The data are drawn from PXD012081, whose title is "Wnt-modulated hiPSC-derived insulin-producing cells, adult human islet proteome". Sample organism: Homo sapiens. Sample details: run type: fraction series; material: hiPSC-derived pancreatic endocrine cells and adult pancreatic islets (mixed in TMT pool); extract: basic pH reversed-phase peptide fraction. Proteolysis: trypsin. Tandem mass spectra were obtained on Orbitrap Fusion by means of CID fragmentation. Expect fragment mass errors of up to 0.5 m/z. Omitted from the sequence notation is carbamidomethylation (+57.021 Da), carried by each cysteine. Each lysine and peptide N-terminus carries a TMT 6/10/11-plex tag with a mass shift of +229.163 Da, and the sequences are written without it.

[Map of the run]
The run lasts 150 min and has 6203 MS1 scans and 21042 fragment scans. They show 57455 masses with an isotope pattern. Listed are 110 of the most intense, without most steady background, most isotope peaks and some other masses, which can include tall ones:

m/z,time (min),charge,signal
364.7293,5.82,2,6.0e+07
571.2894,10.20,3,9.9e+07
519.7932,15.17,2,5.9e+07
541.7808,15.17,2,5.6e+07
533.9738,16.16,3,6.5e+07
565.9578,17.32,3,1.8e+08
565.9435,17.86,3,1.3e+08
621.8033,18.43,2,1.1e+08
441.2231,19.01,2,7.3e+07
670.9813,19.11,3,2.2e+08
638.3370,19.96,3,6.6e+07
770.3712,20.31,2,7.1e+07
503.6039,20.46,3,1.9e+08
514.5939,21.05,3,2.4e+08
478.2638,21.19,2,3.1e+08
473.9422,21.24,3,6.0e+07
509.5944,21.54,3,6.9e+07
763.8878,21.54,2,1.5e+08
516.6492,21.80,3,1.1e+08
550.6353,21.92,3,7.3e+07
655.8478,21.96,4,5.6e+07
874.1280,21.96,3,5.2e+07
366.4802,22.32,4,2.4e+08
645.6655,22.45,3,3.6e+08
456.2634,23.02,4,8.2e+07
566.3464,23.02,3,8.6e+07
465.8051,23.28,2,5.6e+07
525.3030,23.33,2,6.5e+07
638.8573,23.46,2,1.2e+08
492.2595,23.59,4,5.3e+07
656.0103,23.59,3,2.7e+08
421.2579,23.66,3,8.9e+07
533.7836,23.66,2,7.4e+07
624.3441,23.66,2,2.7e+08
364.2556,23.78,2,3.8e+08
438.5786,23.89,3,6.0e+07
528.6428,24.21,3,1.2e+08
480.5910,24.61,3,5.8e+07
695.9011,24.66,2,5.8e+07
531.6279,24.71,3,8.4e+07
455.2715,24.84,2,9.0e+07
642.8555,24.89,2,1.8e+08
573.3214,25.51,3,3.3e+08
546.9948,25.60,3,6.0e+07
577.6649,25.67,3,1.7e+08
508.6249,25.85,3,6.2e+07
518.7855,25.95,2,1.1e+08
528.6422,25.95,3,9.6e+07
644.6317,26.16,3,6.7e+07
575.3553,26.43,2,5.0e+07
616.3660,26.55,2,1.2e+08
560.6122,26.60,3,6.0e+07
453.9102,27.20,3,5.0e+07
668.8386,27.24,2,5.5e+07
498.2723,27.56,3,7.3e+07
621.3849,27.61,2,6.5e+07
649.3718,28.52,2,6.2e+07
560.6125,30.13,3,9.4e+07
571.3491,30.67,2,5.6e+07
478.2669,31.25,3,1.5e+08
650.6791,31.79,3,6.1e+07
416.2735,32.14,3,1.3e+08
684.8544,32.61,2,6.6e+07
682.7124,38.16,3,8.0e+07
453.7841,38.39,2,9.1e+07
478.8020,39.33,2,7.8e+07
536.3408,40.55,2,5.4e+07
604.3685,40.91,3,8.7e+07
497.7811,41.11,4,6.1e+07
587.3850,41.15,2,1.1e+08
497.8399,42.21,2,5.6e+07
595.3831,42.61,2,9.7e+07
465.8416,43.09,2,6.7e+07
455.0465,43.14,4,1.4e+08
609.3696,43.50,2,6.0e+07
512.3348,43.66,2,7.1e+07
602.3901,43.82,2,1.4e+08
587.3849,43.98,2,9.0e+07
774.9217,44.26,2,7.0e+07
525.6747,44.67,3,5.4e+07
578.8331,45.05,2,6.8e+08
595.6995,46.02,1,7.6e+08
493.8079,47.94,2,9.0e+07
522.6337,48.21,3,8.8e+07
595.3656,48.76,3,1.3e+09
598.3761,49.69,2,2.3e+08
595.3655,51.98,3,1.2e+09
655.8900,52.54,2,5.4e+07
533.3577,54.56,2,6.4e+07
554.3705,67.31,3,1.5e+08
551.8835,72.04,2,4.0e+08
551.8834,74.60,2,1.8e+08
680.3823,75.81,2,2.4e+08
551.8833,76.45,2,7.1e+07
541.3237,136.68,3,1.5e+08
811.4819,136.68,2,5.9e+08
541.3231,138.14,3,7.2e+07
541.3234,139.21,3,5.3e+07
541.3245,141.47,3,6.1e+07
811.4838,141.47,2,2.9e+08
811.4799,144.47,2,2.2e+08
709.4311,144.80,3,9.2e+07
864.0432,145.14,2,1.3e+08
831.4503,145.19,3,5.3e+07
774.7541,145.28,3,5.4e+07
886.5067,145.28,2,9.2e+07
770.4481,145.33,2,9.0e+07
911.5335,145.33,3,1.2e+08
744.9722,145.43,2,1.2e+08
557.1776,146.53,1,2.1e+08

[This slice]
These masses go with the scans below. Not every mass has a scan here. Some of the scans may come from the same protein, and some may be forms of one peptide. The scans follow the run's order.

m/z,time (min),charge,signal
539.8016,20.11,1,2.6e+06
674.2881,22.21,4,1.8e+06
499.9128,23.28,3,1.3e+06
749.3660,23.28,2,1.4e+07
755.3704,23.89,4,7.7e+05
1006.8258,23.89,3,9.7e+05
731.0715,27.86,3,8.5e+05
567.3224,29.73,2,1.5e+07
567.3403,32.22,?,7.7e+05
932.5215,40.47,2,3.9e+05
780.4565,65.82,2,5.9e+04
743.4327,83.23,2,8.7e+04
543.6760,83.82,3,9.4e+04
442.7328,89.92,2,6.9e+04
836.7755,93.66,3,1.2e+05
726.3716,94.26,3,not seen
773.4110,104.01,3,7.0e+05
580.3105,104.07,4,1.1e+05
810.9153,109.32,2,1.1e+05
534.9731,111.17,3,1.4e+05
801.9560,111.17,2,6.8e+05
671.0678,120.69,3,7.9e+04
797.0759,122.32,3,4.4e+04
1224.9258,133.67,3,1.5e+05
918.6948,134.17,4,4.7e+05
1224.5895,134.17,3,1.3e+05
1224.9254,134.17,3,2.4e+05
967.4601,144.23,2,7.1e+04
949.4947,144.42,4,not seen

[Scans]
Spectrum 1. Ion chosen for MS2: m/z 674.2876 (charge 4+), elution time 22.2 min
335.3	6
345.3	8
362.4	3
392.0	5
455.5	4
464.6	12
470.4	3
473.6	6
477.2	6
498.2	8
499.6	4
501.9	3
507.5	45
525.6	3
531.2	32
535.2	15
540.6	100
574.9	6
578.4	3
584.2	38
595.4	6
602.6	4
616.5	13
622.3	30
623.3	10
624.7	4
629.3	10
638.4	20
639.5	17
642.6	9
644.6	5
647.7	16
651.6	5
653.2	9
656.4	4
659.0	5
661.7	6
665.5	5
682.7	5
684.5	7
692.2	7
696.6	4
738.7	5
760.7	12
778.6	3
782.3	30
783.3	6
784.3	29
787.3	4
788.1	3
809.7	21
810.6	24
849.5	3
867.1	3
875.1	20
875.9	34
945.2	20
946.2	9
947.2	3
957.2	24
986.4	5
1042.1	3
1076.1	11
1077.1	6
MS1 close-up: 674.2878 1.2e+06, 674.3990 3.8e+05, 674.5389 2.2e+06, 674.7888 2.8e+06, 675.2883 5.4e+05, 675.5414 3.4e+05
Assignments:
335.3	y2 +CR
535.2	y4 +AE
622.3	y5 +S
782.3	y6 +C
945.2	y7 +Y
1076.1	y8 +M
849.5	y13^2
986.4	y15^2 +NC
345.3	b1 +D
595.4	b3 +LH
616.5	b8^2
760.7	b10^2 +CQ
507.5	b10^3
809.7	b11^2 +V
540.6	b11^3
584.2	b12^3 +M
957.2	b13^2 +Y
638.4	b13^3
623.3	y5+i
783.3	y6+i
946.2	y7+i
1077.1	y8+i
Proposed peptides:
* DLHQNCPHCQVMYCSAECR (prob. 99%)

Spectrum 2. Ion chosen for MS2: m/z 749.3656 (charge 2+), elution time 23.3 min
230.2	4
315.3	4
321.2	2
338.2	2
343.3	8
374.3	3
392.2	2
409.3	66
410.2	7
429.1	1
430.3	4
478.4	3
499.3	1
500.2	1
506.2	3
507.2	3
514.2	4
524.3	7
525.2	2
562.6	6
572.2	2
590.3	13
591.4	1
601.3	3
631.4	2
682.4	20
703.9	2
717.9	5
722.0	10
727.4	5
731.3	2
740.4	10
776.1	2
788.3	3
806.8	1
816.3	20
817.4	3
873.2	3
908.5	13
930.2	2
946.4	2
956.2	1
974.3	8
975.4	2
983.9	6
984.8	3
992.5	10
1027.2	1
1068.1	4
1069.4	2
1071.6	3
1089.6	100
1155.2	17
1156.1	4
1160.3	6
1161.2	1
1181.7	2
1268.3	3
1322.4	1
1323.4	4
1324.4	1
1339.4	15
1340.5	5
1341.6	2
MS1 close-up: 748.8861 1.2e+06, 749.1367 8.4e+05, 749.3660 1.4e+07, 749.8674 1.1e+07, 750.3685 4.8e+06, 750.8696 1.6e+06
Assignments:
338.2	y2 +YR
409.3	y3 +A
524.3	y4 +N(deam)
682.4	y6 +GT
908.5	y8 +PE
1155.2	y10 +SC
343.3	b1 +I
430.3	b2 +S
590.3	b3 +C
816.3	b5 +PE
974.3	b7 +GT
1089.6	b8 +N(deam)
1323.4	b10 +AY
321.2	y2-NH3
392.2	y3-NH3
506.2	y4-H2O
572.2	b3-H2O
1071.6	b8-H2O
315.3	a1
788.3	a5
946.4	a7
740.4	p-H2O^2
410.2	y3+i
525.2	y4+i
591.4	b3+i
817.4	b5+i
975.4	b7+i
1156.1	y10+i
1324.4	b10+i
Proposed peptides:
* ISCPEGTN(deam)AYR (prob. 99%)

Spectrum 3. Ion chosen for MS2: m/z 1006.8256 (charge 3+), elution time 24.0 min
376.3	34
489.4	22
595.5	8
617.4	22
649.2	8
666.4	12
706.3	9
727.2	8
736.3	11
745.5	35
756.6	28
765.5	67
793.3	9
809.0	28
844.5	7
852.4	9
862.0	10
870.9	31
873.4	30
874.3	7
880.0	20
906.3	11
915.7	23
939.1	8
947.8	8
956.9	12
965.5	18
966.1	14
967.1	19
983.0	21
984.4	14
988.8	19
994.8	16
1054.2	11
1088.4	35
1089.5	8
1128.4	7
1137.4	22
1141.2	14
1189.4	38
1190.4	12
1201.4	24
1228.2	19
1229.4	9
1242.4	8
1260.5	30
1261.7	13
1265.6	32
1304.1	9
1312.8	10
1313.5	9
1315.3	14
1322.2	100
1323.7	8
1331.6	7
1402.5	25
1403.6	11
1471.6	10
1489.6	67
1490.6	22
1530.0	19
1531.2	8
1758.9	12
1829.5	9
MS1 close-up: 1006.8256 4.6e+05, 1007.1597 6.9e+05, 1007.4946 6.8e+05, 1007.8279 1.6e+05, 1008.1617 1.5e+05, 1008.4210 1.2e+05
Assignments:
376.3	y1 +K
489.4	y2 +L
617.4	y3 +Q
873.4	y5 +QQ
1088.4	y7 +SQ
1189.4	y8 +T
595.5	y8^2
1260.5	y9 +A
1331.6	y10 +A
666.4	y10^2
765.5	y12^2 +PT
809.0	y13^2 +S
852.4	y14^2 +S
983.0	y17^2 +SSS
706.3	b4
793.3	b5 +S
967.1	b7 +SS
1054.2	b8 +S
1141.2	b9 +S
1228.2	b10 +S
1315.3	b11 +S
1402.5	b12 +S
1489.6	b13 +S
844.5	b15^2 +PT
880.0	b16^2 +A
1829.5	b17 +A
915.7	b17^2
966.1	b18^2 +T
1137.4	b21^2 +SQQ
1201.4	b22^2 +Q
1265.6	b23^2 +Q
1322.2	b24^2 +L
984.4	y6-NH3
736.3	b13-H2O^2
870.9	b16-H2O^2
906.3	b17-H2O^2
956.9	b18-H2O^2
1128.4	b21-H2O^2
745.5	y4 or b13^2
874.3	y5+i
1089.5	y7+i
1190.4	y8+i
1229.4	b10+i
1261.7	y9+i
1403.6	b12+i
1490.6	b13+i
Proposed peptides:
* M(ox)AEESSSSSSSSSPTAATSQQQQLK (prob. 99%)

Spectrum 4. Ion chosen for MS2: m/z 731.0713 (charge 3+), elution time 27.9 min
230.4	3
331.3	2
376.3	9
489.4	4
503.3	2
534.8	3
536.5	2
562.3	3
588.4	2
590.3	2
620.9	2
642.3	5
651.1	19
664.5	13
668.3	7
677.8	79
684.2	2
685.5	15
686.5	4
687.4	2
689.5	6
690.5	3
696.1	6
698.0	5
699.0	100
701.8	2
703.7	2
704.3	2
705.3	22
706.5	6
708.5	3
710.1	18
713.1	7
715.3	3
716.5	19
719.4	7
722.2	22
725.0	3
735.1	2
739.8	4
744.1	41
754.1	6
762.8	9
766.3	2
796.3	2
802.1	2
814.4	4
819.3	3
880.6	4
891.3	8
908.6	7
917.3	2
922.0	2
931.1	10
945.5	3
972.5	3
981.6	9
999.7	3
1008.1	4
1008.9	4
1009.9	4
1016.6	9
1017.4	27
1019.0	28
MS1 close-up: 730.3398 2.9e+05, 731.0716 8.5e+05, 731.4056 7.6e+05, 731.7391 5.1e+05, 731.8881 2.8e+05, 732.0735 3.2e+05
Assignments:
376.3	y1 +K
489.4	y2 +L
588.4	y3 +V
685.5	y4 +P
814.4	y5 +E
651.1	y9^2
744.1	y11^2 +GE
880.6	y14^2 +ASD
931.1	y15^2 +T
503.3	b3 +TTA
590.3	b4 +S
705.3	b5 +D
891.3	b7 +GE
689.5	b11^2
754.1	b12^2 +E
908.6	b15^2 +PVL
686.5	y4+i
Proposed peptides:
* TTASDGEQTTREPVLK (prob. 99%)

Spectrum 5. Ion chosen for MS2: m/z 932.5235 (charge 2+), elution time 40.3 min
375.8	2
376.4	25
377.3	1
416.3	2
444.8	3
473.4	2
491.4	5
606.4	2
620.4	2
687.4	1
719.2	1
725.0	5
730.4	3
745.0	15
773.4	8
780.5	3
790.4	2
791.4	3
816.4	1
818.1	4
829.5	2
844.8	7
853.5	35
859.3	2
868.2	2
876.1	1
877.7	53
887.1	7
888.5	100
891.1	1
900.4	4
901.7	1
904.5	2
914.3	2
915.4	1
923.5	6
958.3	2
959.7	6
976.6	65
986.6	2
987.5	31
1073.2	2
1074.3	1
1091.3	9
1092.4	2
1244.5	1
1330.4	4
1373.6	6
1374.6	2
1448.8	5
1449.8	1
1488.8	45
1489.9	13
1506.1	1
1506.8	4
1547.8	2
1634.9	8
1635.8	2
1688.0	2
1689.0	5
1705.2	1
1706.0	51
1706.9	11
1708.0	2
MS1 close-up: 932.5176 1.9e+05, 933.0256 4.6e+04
Assignments:
376.4	y1 +K
491.4	y2 +D
620.4	y3 +E
780.5	y4 +C
877.7	y5 +P
976.6	y6 +V
1091.3	y7 +D
1448.8	y8 +K
725.0	y8^2
416.3	b1 +W
773.4	b2 +K
888.5	b3 +D
987.5	b4 +V
1373.6	b7 +PCE
1488.8	b8 +D
745.0	b8^2
923.5	p-H2O^2
377.3	y1+i
1092.4	y7+i
1374.6	b7+i
1449.8	y8+i
1489.9	b8+i
Proposed peptides:
* WKDVPCEDK (prob. 90%)

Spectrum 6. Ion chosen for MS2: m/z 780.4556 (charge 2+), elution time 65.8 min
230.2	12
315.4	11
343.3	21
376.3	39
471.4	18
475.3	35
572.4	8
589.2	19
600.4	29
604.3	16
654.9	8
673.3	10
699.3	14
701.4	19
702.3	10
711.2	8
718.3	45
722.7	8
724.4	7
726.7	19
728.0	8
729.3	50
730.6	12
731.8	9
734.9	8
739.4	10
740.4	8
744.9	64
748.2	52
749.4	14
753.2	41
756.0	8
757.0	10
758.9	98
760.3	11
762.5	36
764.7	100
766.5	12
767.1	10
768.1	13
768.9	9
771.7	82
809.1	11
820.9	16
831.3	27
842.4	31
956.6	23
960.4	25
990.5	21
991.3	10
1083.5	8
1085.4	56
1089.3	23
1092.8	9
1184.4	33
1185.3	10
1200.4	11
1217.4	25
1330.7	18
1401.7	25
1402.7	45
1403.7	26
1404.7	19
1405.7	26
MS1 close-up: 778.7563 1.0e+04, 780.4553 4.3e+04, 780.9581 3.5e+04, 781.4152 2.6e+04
Assignments:
376.3	y1 +K
475.3	y2 +V
604.3	y3 +E
718.3	y4 +N
831.3	y5 +I
960.4	y6 +E
1089.3	y7 +E
1217.4	y8 +Q
343.3	b1 +L
471.4	b2 +Q
600.4	b3 +E
729.3	b4 +E
842.4	b5 +I
956.6	b6 +N
1085.4	b7 +E
1184.4	b8 +V
711.2	b4-H2O
572.4	a3
771.7	p-H2O^2
1185.3	b8+i
Proposed peptides:
* LQEEINEVK (prob. 99%)

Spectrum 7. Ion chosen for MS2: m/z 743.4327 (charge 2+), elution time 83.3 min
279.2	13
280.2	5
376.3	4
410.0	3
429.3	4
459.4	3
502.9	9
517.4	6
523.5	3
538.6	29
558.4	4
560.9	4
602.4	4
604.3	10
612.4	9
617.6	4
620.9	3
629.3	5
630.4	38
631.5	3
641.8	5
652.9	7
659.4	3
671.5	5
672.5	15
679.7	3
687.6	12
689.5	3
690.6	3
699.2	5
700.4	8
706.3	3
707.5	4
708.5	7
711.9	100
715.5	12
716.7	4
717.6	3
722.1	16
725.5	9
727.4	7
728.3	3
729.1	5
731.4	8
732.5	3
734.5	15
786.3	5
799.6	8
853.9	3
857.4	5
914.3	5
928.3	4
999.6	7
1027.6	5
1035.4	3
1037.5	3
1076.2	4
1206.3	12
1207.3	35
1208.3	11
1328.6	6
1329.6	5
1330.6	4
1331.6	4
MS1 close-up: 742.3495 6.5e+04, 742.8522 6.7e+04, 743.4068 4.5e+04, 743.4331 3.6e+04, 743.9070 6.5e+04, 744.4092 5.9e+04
Assignments:
700.4	y7
799.6	y8 +V
558.4	b4
687.6	b5 +E
1027.6	b9
612.4	y6-NH3
659.4	a5
734.5	p-H2O^2
Proposed peptides:
* GSLAEVAGLQVGR (prob. 90%)

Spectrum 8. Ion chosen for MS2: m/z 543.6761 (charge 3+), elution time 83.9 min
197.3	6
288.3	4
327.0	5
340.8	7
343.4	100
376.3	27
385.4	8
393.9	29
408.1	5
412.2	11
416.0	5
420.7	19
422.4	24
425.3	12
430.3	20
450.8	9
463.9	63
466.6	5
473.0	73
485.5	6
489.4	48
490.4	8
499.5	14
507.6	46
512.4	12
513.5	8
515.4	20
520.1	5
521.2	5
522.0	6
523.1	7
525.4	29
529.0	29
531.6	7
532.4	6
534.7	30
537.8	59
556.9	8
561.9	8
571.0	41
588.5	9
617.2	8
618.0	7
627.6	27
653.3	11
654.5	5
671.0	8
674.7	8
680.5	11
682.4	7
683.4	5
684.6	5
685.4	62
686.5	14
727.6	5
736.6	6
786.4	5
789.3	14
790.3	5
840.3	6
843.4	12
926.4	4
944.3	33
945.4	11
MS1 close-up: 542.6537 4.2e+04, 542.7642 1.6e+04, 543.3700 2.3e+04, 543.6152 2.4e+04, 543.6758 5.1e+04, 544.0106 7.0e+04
Assignments:
376.3	y1 +K
489.4	y2 +I
588.5	y3 +V
685.4	y4 +P
786.4	y5 +T
393.9	y5^2
680.5	b4
340.8	b4^2
843.4	b5 +Y
422.4	b5^2
944.3	b6 +T
473.0	b6^2
571.0	b8^2 +PV
627.6	b9^2 +I
463.9	b6-H2O^2
512.4	b7-H2O^2
343.4	b1 or y4^2
537.8	p-H2O^3
490.4	y2+i
686.5	y4+i
945.4	b6+i
Proposed peptides:
* LHSLYTPVIK (prob. 99%)

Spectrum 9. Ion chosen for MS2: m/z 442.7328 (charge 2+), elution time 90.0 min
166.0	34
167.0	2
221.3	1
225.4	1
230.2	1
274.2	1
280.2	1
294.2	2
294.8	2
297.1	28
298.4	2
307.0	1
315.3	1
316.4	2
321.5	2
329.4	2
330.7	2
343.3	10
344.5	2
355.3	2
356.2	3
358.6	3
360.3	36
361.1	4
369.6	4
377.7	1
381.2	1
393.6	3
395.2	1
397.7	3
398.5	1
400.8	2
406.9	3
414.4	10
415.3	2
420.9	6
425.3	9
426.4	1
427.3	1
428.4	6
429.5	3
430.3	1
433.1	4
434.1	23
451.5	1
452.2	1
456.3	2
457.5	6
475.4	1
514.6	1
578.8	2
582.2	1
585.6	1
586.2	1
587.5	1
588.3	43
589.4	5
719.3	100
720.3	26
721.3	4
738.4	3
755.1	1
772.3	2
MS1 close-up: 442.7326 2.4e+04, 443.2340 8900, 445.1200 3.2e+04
Assignments: nothing assigned
Proposed peptides: no peptide assigned

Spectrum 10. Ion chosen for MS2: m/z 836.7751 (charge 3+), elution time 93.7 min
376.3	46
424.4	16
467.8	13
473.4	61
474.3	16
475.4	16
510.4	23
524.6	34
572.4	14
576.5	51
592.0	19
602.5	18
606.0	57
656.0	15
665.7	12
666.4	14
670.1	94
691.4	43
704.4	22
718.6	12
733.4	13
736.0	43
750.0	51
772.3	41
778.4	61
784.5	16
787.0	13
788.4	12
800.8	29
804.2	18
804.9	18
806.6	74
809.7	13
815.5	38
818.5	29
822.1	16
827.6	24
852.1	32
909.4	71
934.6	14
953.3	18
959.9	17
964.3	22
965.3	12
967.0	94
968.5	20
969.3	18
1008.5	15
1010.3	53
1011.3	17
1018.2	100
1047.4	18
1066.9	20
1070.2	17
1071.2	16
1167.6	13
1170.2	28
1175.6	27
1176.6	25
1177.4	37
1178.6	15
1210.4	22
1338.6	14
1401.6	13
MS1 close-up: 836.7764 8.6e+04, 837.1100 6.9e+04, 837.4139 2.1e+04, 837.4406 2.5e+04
Assignments:
376.3	y1 +K
576.5	y3 +TV
691.4	y4 +D
806.6	y5 +D
718.6	b2 +KM
424.4	b3^2 +E
934.6	b4 +S
467.8	b4^2
524.6	b5^2 +L
606.0	b6^2 +Y
1338.6	b7 +Q
670.1	b7^2
750.0	b8^2 +C
778.4	b9^2 +G
852.1	b10^2 +F
909.4	b11^2 +D
967.0	b12^2 +D
Proposed peptides:
* KMESLYQCGFDDTVK (prob. 99%)

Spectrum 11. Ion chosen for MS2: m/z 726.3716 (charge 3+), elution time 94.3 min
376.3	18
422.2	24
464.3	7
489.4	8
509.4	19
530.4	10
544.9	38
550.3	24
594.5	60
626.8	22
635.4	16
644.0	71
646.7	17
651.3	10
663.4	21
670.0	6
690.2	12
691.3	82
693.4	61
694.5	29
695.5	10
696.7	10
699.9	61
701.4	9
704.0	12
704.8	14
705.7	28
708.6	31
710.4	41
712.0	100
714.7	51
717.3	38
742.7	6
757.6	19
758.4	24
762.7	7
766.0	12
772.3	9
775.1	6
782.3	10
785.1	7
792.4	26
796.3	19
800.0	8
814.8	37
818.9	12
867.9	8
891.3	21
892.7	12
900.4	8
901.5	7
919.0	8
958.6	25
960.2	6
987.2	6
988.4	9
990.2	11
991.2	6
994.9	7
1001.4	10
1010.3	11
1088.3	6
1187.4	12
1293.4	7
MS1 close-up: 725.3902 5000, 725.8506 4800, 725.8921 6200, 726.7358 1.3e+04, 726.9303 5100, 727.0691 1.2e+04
Assignments:
422.2	y3 +CSR
550.3	y4 +Q
663.4	y5 +L
792.4	y6 +E
544.9	b9^2
594.5	b10^2 +V
644.0	b11^2 +V
693.4	b12^2 +V
814.8	b14^2 +EL
958.6	b16^2 +QC
489.4	a3
Proposed peptides:
* VGMEGGQEAVVVELQCSR (prob. 90%)

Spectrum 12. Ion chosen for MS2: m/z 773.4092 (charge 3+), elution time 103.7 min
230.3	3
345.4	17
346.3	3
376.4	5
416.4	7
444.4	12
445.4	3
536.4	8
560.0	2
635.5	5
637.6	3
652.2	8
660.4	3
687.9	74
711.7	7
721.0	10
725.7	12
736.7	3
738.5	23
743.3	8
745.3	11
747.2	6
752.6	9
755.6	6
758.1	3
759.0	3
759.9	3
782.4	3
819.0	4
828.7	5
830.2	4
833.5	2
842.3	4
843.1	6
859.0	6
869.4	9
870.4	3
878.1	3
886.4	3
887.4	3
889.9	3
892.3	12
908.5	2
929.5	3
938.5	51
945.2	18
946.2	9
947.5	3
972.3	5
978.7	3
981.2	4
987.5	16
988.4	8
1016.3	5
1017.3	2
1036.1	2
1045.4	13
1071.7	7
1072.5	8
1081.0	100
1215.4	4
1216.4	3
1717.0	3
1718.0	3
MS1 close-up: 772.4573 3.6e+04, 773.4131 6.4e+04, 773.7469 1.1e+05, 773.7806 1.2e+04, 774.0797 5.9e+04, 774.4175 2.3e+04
Assignments:
376.4	y1 +K
536.4	y2 +C
635.5	y3 +V
782.4	y4 +F
869.4	y5 +S
745.3	y8^2 +DKF
938.5	y11^2 +PCE
987.5	y12^2 +V
345.4	b1 +D
444.4	b2 +V
652.2	b7^2
725.7	b8^2 +F
892.3	b11^2 +SFV
972.3	b12^2 +C
978.7	y12-H2O^2
833.5	b10-H2O^2
416.4	a2
445.4	b2+i
870.4	y5+i
Proposed peptides:
* DVPCEDKFSFVCK (prob. 99%)

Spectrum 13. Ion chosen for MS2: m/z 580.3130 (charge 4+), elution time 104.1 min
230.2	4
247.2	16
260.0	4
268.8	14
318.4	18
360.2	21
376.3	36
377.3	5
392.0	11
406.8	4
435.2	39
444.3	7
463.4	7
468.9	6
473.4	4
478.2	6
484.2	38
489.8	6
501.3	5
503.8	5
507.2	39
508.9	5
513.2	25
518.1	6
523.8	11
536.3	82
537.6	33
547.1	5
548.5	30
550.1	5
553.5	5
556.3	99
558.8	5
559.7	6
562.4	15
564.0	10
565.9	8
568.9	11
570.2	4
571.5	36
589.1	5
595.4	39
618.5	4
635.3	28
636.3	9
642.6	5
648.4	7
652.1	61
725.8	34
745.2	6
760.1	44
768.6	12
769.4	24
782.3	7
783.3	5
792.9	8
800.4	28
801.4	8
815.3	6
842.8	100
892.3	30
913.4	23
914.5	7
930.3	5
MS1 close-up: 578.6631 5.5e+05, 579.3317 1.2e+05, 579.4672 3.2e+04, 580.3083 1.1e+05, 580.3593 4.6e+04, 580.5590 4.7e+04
The same neutral mass as scan 12, at another charge and at about the same time. Recurring here: scan 12's b2, b7^2, b8^2, b11^2, y1, y2, y3 and y8^2.
Assignments:
376.3	y1 +K
536.3	y2 +C
268.8	y2^2
635.3	y3 +V
318.4	y3^2
392.0	y4^2 +F
508.9	y6^2 +FS
745.2	y8^2 +DK
444.3	b2 +DV
473.4	b6^2
652.1	b7^2 +K
725.8	b8^2 +F
769.4	b9^2 +S
842.8	b10^2 +F
892.3	b11^2 +V
760.1	b9-H2O^2
513.2	a3
377.3	y1+i
636.3	y3+i
Proposed peptides:
* DVPCEDKFSFVCK (prob. 90%)

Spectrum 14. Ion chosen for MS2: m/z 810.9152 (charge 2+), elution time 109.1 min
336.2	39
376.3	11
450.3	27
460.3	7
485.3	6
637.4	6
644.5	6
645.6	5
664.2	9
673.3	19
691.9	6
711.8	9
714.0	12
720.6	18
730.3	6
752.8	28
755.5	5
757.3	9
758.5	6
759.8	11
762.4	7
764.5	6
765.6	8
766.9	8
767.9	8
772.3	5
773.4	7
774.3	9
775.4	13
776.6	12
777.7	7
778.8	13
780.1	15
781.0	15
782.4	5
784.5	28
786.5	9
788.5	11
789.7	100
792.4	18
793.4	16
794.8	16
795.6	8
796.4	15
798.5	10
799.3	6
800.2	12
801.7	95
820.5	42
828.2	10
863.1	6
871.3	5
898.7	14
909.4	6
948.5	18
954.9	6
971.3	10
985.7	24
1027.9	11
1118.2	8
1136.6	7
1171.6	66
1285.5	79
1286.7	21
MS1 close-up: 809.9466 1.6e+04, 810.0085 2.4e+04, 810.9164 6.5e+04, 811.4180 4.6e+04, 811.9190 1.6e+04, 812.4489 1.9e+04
Assignments:
336.2	y3 +PGY
450.3	y4 +N
820.5	y8
948.5	y10 +GA
673.3	b4
730.3	b5 +G
801.7	b6 +A
898.7	b7 +P
985.7	b8 +S
1171.6	b10 +SV
1285.5	b11 +N
485.3	b2-H2O
773.4	a6
1286.7	b11+i
Proposed peptides:
* SWGIGAPSSVNPGY (prob. 99%)

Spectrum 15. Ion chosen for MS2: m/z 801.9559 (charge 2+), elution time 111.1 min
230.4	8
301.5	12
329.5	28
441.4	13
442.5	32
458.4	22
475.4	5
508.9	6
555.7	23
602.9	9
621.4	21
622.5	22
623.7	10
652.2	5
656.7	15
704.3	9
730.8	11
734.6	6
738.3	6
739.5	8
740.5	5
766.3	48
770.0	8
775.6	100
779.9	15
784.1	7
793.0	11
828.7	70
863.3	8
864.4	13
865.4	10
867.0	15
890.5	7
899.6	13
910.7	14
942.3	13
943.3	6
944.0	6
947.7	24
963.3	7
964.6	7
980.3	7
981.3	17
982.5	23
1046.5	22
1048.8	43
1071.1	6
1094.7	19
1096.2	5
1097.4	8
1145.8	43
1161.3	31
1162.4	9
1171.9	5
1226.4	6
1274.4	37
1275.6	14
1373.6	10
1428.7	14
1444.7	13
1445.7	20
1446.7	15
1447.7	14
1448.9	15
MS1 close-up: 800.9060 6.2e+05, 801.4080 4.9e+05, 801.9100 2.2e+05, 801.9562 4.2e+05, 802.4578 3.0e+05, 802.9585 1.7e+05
Assignments:
458.4	y4
704.3	y6 +FV
775.6	y7 +A
890.5	y8 +D
947.7	y9 +G
1048.8	y10 +T
1274.4	y12 +II
329.5	b1 +V
442.5	b2 +I
555.7	b3 +I
656.7	b4 +T
828.7	b6 +GD
899.6	b7 +A
1145.8	b9 +FV
1428.7	b12 +PGE
441.4	y4-NH3
301.5	a1
793.0	p-H2O^2
1275.6	y12+i
Proposed peptides:
* VIITGDAFVPGER (prob. 99%)

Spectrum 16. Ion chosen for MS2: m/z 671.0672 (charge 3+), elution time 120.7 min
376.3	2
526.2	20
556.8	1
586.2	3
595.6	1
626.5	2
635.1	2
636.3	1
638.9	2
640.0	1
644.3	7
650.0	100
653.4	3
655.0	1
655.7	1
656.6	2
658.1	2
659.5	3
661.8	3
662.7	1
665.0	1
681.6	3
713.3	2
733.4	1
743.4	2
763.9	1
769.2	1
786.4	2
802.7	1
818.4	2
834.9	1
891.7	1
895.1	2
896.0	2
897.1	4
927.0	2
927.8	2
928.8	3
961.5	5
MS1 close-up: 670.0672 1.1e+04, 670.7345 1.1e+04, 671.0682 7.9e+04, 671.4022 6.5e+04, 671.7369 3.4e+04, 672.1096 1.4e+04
Assignments:
376.3	y1 +K
526.2	y5^2
586.2	b3 +LQD
961.5	b6 +M(ox)LD
Proposed peptides:
* LQDM(ox)LDGFIKK (prob. 90%)

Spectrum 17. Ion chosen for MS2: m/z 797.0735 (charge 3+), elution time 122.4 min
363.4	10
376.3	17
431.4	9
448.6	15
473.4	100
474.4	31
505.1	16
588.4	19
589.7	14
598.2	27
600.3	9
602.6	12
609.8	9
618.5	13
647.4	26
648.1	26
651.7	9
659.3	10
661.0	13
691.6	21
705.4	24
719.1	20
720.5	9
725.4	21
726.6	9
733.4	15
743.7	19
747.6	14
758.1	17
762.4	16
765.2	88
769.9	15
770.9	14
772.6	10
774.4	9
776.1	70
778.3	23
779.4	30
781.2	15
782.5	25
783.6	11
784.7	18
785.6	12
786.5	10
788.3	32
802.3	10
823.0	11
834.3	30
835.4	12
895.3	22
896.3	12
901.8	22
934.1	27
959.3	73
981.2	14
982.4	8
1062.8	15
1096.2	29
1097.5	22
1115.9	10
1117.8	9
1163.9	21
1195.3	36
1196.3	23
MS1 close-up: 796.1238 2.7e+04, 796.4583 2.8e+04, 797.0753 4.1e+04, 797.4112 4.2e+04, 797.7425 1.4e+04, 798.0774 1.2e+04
Assignments:
473.4	y2 +PK
725.4	y4 +HD
895.3	y6 +GL
647.4	y9^2 +VWI
778.3	y11^2 +FN(deam)
719.1	b5
834.3	b6 +D
981.2	b7 +F
1096.2	b8 +N(deam)
1195.3	b9 +V
747.6	b11^2 +WI
776.1	b12^2 +G
959.3	b15^2 +LHD
598.2	b9^2 or y8^2
474.4	y2+i
835.4	b6+i
896.3	y6+i
1196.3	b9+i
Proposed peptides:
* ESGTDDFN(deam)VWIGLHDPK (prob. 70%)

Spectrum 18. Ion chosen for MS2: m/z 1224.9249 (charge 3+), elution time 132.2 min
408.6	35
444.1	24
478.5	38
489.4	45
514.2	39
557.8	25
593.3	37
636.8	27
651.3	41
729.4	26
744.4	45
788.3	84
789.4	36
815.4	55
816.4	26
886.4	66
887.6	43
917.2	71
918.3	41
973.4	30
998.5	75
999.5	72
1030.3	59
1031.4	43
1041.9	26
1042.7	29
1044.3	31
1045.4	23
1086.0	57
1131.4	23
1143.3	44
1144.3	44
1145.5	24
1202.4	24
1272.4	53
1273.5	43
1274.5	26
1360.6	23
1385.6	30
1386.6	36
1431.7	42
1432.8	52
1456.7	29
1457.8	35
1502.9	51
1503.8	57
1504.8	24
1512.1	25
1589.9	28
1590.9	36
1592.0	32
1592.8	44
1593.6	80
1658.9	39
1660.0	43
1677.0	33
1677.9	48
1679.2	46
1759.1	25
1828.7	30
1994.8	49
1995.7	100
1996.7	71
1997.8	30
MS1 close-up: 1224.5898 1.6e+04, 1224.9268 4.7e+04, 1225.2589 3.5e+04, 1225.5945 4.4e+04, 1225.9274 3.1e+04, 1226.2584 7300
Assignments:
651.3	y5
788.3	y6 +H
917.2	y7 +E
1030.3	y8 +L
1143.3	y9 +L
1272.4	y10 +E
636.8	y10^2
1385.6	y11 +L
1456.7	y12 +A
1995.7	y19
998.5	y19^2
1041.9	y20^2 +S
1677.9	y36^2
744.4	b6
815.4	b7 +A
886.4	b8 +A
973.4	b9 +S
1131.4	b11 +AS
1202.4	b12 +A
1360.6	b14 +SA
1431.7	b15 +A
1502.9	b16 +A
1589.9	b17 +S
1044.3	b10 or b24^2
789.4	y6+i
816.4	b7+i
918.3	y7+i
1031.4	y8+i
1273.5	y10+i
1503.8	b16+i
1996.7	y19+i
Proposed peptides:
* STAPSAAASASASAAASSPAGGGAEALELLEHCGVCR selected as M+1 (prob. 90%)

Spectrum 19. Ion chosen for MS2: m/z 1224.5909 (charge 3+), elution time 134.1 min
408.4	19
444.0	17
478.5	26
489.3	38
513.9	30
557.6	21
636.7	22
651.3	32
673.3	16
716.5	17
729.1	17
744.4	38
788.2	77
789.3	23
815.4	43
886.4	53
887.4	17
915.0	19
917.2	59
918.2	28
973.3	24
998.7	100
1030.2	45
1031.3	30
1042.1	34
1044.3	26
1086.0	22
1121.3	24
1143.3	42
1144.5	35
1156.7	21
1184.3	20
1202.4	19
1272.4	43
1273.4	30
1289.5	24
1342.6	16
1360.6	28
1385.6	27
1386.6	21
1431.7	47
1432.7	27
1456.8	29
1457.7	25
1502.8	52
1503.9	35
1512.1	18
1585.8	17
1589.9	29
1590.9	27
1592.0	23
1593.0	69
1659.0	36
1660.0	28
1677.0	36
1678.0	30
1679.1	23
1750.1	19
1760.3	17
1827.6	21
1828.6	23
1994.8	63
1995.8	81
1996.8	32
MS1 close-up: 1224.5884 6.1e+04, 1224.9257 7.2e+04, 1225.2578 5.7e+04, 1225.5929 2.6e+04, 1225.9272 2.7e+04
Assignments:
651.3	y5
788.2	y6 +H
917.2	y7 +E
1030.2	y8 +L
1143.3	y9 +L
1272.4	y10 +E
636.7	y10^2
1385.6	y11 +L
1456.8	y12 +A
729.1	y12^2
1585.8	y13 +E
1827.6	y17
998.7	y19^2 +PA
1042.1	y20^2 +S
1121.3	y22^2 +AS
1156.7	y23^2 +A
489.3	b3 +STA
673.3	b5 +PS
744.4	b6 +A
815.4	b7 +A
408.4	b7^2
886.4	b8 +A
973.3	b9 +S
1202.4	b12 +ASA
1289.5	b13 +S
1360.6	b14 +A
1431.7	b15 +A
1502.8	b16 +A
1589.9	b17 +S
1677.0	b18 +S
1342.6	b14-H2O
716.5	b15^2 or a6
1044.3	b10 or b24^2
789.3	y6+i
918.2	y7+i
1031.3	y8+i
1144.5	y9+i
1273.4	y10+i
1386.6	y11+i
1432.7	b15+i
1457.7	y12+i
1503.9	b16+i
1590.9	b17+i
1678.0	b18+i
1828.6	y17+i
Proposed peptides:
* STAPSAAASASASAAASSPAGGGAEALELLEHCGVCR (prob. 99%)

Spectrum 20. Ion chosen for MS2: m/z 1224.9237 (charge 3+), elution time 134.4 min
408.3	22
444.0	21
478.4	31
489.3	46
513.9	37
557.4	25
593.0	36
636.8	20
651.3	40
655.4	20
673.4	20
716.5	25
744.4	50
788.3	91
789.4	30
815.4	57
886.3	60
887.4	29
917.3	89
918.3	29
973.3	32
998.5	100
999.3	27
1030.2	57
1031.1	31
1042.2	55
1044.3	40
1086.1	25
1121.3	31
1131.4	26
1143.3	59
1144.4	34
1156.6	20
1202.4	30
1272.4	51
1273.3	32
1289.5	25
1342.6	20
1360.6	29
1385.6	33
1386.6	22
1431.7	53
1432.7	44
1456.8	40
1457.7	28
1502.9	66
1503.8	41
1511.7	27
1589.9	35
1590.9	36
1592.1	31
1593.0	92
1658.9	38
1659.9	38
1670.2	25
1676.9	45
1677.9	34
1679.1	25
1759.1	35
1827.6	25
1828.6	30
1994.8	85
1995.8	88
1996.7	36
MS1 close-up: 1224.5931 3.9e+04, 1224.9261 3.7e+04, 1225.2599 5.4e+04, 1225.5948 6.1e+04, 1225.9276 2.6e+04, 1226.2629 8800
Assignments:
651.3	y5
788.3	y6 +H
917.3	y7 +E
1030.2	y8 +L
1143.3	y9 +L
1272.4	y10 +E
636.8	y10^2
1385.6	y11 +L
1456.8	y12 +A
1827.6	y17
998.5	y19^2 +PA
1042.2	y20^2 +S
1121.3	y22^2 +AS
1156.6	y23^2 +A
489.3	b3 +STA
673.4	b5 +PS
744.4	b6 +A
815.4	b7 +A
408.3	b7^2
886.3	b8 +A
444.0	b8^2
973.3	b9 +S
1131.4	b11 +AS
1202.4	b12 +A
1289.5	b13 +S
1360.6	b14 +A
1431.7	b15 +A
1502.9	b16 +A
1589.9	b17 +S
1676.9	b18 +S
1511.7	b32^2
655.4	b5-H2O
1342.6	b14-H2O
716.5	b15^2 or a6
1044.3	b24^2 or b10
789.4	y6+i
918.3	y7+i
1031.1	y8+i
1144.4	y9+i
1273.3	y10+i
1386.6	y11+i
1432.7	b15+i
1457.7	y12+i
1503.8	b16+i
1590.9	b17+i
1677.9	b18+i
1828.6	y17+i
Proposed peptides:
* STAPSAAASASASAAASSPAGGGAEALELLEHCGVCR selected as M+1 (prob. 90%)

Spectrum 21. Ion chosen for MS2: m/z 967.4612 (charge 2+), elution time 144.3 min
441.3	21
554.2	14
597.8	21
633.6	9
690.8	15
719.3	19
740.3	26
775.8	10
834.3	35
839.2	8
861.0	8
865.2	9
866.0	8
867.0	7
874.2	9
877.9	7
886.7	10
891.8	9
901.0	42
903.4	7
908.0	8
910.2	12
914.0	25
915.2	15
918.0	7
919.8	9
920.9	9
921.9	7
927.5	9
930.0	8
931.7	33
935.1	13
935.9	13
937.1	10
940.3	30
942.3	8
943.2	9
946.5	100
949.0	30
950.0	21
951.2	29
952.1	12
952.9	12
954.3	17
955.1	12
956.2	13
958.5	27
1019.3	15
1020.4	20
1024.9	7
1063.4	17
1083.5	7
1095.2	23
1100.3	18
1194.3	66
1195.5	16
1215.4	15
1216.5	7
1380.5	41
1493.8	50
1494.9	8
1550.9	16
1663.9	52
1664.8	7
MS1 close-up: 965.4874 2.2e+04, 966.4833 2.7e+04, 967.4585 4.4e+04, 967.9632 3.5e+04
Assignments:
441.3	y4
554.2	y5 +I
740.3	y6 +W
839.2	y7 +V
1100.3	y9 +FN
1215.4	y10 +D
719.3	b5
834.3	b6 +D
1095.2	b8 +FN
1194.3	b9 +V
1380.5	b10 +W
1493.8	b11 +I
1663.9	b13 +GL
901.0	b14^2 +H
1083.5	y9-NH3
958.5	p-H2O^2
1195.5	b9+i
1216.5	y10+i
1494.9	b11+i
1664.8	b13+i
Proposed peptides:
* ESGTDDFNVWIGLHD (prob. 99%)

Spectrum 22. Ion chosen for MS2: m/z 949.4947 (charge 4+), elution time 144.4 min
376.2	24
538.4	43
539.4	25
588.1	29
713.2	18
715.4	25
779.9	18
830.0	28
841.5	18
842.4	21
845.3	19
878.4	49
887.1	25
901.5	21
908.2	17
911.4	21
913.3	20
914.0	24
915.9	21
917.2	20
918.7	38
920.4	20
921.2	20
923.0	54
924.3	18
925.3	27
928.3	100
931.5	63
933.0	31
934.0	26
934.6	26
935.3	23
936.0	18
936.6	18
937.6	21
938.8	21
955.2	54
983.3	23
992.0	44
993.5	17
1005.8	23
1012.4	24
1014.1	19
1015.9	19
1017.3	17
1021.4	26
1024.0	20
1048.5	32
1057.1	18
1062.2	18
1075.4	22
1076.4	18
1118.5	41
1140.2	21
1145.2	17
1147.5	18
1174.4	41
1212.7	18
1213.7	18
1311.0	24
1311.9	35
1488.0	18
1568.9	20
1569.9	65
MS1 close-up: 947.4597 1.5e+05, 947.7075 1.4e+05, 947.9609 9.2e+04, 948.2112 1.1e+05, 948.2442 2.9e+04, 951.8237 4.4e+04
Assignments:
376.2	y1 +K
908.2	y5
1021.4	y6 +L
955.2	y13^2
1012.4	y14^2 +D
713.2	y15^3 +L
1311.0	y19^2
993.5	y22^3 +EEV
1075.4	b5
538.4	b5^2
1174.4	b6 +V
830.0	b10^2
1057.1	b14^2
1005.8	b21^3
928.3	b4-H2O
983.3	b13-H2O^2
1076.4	b5+i
Proposed peptides:
* KTEEEVPEEELDPEERDNFLQQLYK (prob. 99%)

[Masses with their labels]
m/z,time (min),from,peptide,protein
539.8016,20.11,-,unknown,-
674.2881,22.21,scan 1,DLHQNCPHCQVMYCSAECR,SMYD5
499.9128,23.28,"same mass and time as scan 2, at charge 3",ISCPEGTN(deam)AYR,REG1A (or a close relative)
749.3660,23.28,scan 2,ISCPEGTN(deam)AYR,REG1A (or a close relative)
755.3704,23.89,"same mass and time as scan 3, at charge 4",M(ox)AEESSSSSSSSSPTAATSQQQQLK,CUL4B
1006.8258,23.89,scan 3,M(ox)AEESSSSSSSSSPTAATSQQQQLK,CUL4B
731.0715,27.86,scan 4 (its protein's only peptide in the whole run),TTASDGEQTTREPVLK,MPPE1 (rests on one peptide)
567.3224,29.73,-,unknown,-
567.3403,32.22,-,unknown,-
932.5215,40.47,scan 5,WKDVPCEDK,REG1A
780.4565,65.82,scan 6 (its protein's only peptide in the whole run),LQEEINEVK,IKBIP (rests on one peptide)
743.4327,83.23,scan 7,GSLAEVAGLQVGR,PREX1
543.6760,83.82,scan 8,LHSLYTPVIK,PREX1
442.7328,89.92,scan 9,unknown,-
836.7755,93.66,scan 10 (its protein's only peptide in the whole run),KMESLYQCGFDDTVK,PNPLA4 (rests on one peptide)
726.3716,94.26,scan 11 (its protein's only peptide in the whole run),VGMEGGQEAVVVELQCSR,PARP4 (rests on one peptide)
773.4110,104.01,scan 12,DVPCEDKFSFVCK,REG1A
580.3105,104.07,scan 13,DVPCEDKFSFVCK,REG1A
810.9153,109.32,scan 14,SWGIGAPSSVNPGY,REG1A
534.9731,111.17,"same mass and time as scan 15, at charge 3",VIITGDAFVPGER,LCLAT1
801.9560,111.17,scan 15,VIITGDAFVPGER,LCLAT1
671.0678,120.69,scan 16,LQDM(ox)LDGFIKK,EIF5
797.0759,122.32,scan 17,ESGTDDFN(deam)VWIGLHDPK (uncertain),"REG1A, if the peptide is right"
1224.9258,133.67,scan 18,STAPSAAASASASAAASSPAGGGAEALELLEHCGVCR selected as M+1,TRIM28
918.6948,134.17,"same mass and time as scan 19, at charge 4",STAPSAAASASASAAASSPAGGGAEALELLEHCGVCR,TRIM28
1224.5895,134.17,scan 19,STAPSAAASASASAAASSPAGGGAEALELLEHCGVCR,TRIM28
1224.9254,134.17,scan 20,STAPSAAASASASAAASSPAGGGAEALELLEHCGVCR selected as M+1,TRIM28
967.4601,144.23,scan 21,ESGTDDFNVWIGLHD,REG1A
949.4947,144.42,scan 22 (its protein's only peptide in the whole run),KTEEEVPEEELDPEERDNFLQQLYK,ARID4A (rests on one peptide)

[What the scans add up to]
- Scans 2, 5, 12, 13, 14 and 21: 5 peptides of Lithostathine-1-alpha (REG1A, P05451). These scans cover residues 34-44, 90-104, 123-136 and 149-163 of its 166 residues. 1 of the peptides could also come from a close relative. Scan 17 may belong here too.
- Scans 7 and 8: 2 peptides of Phosphatidylinositol 3,4,5-trisphosphate-dependent Rac exchanger 1 protein (PREX1, Q8TCU6). These scans cover residues 521-530 and 654-666 of its 1659 residues.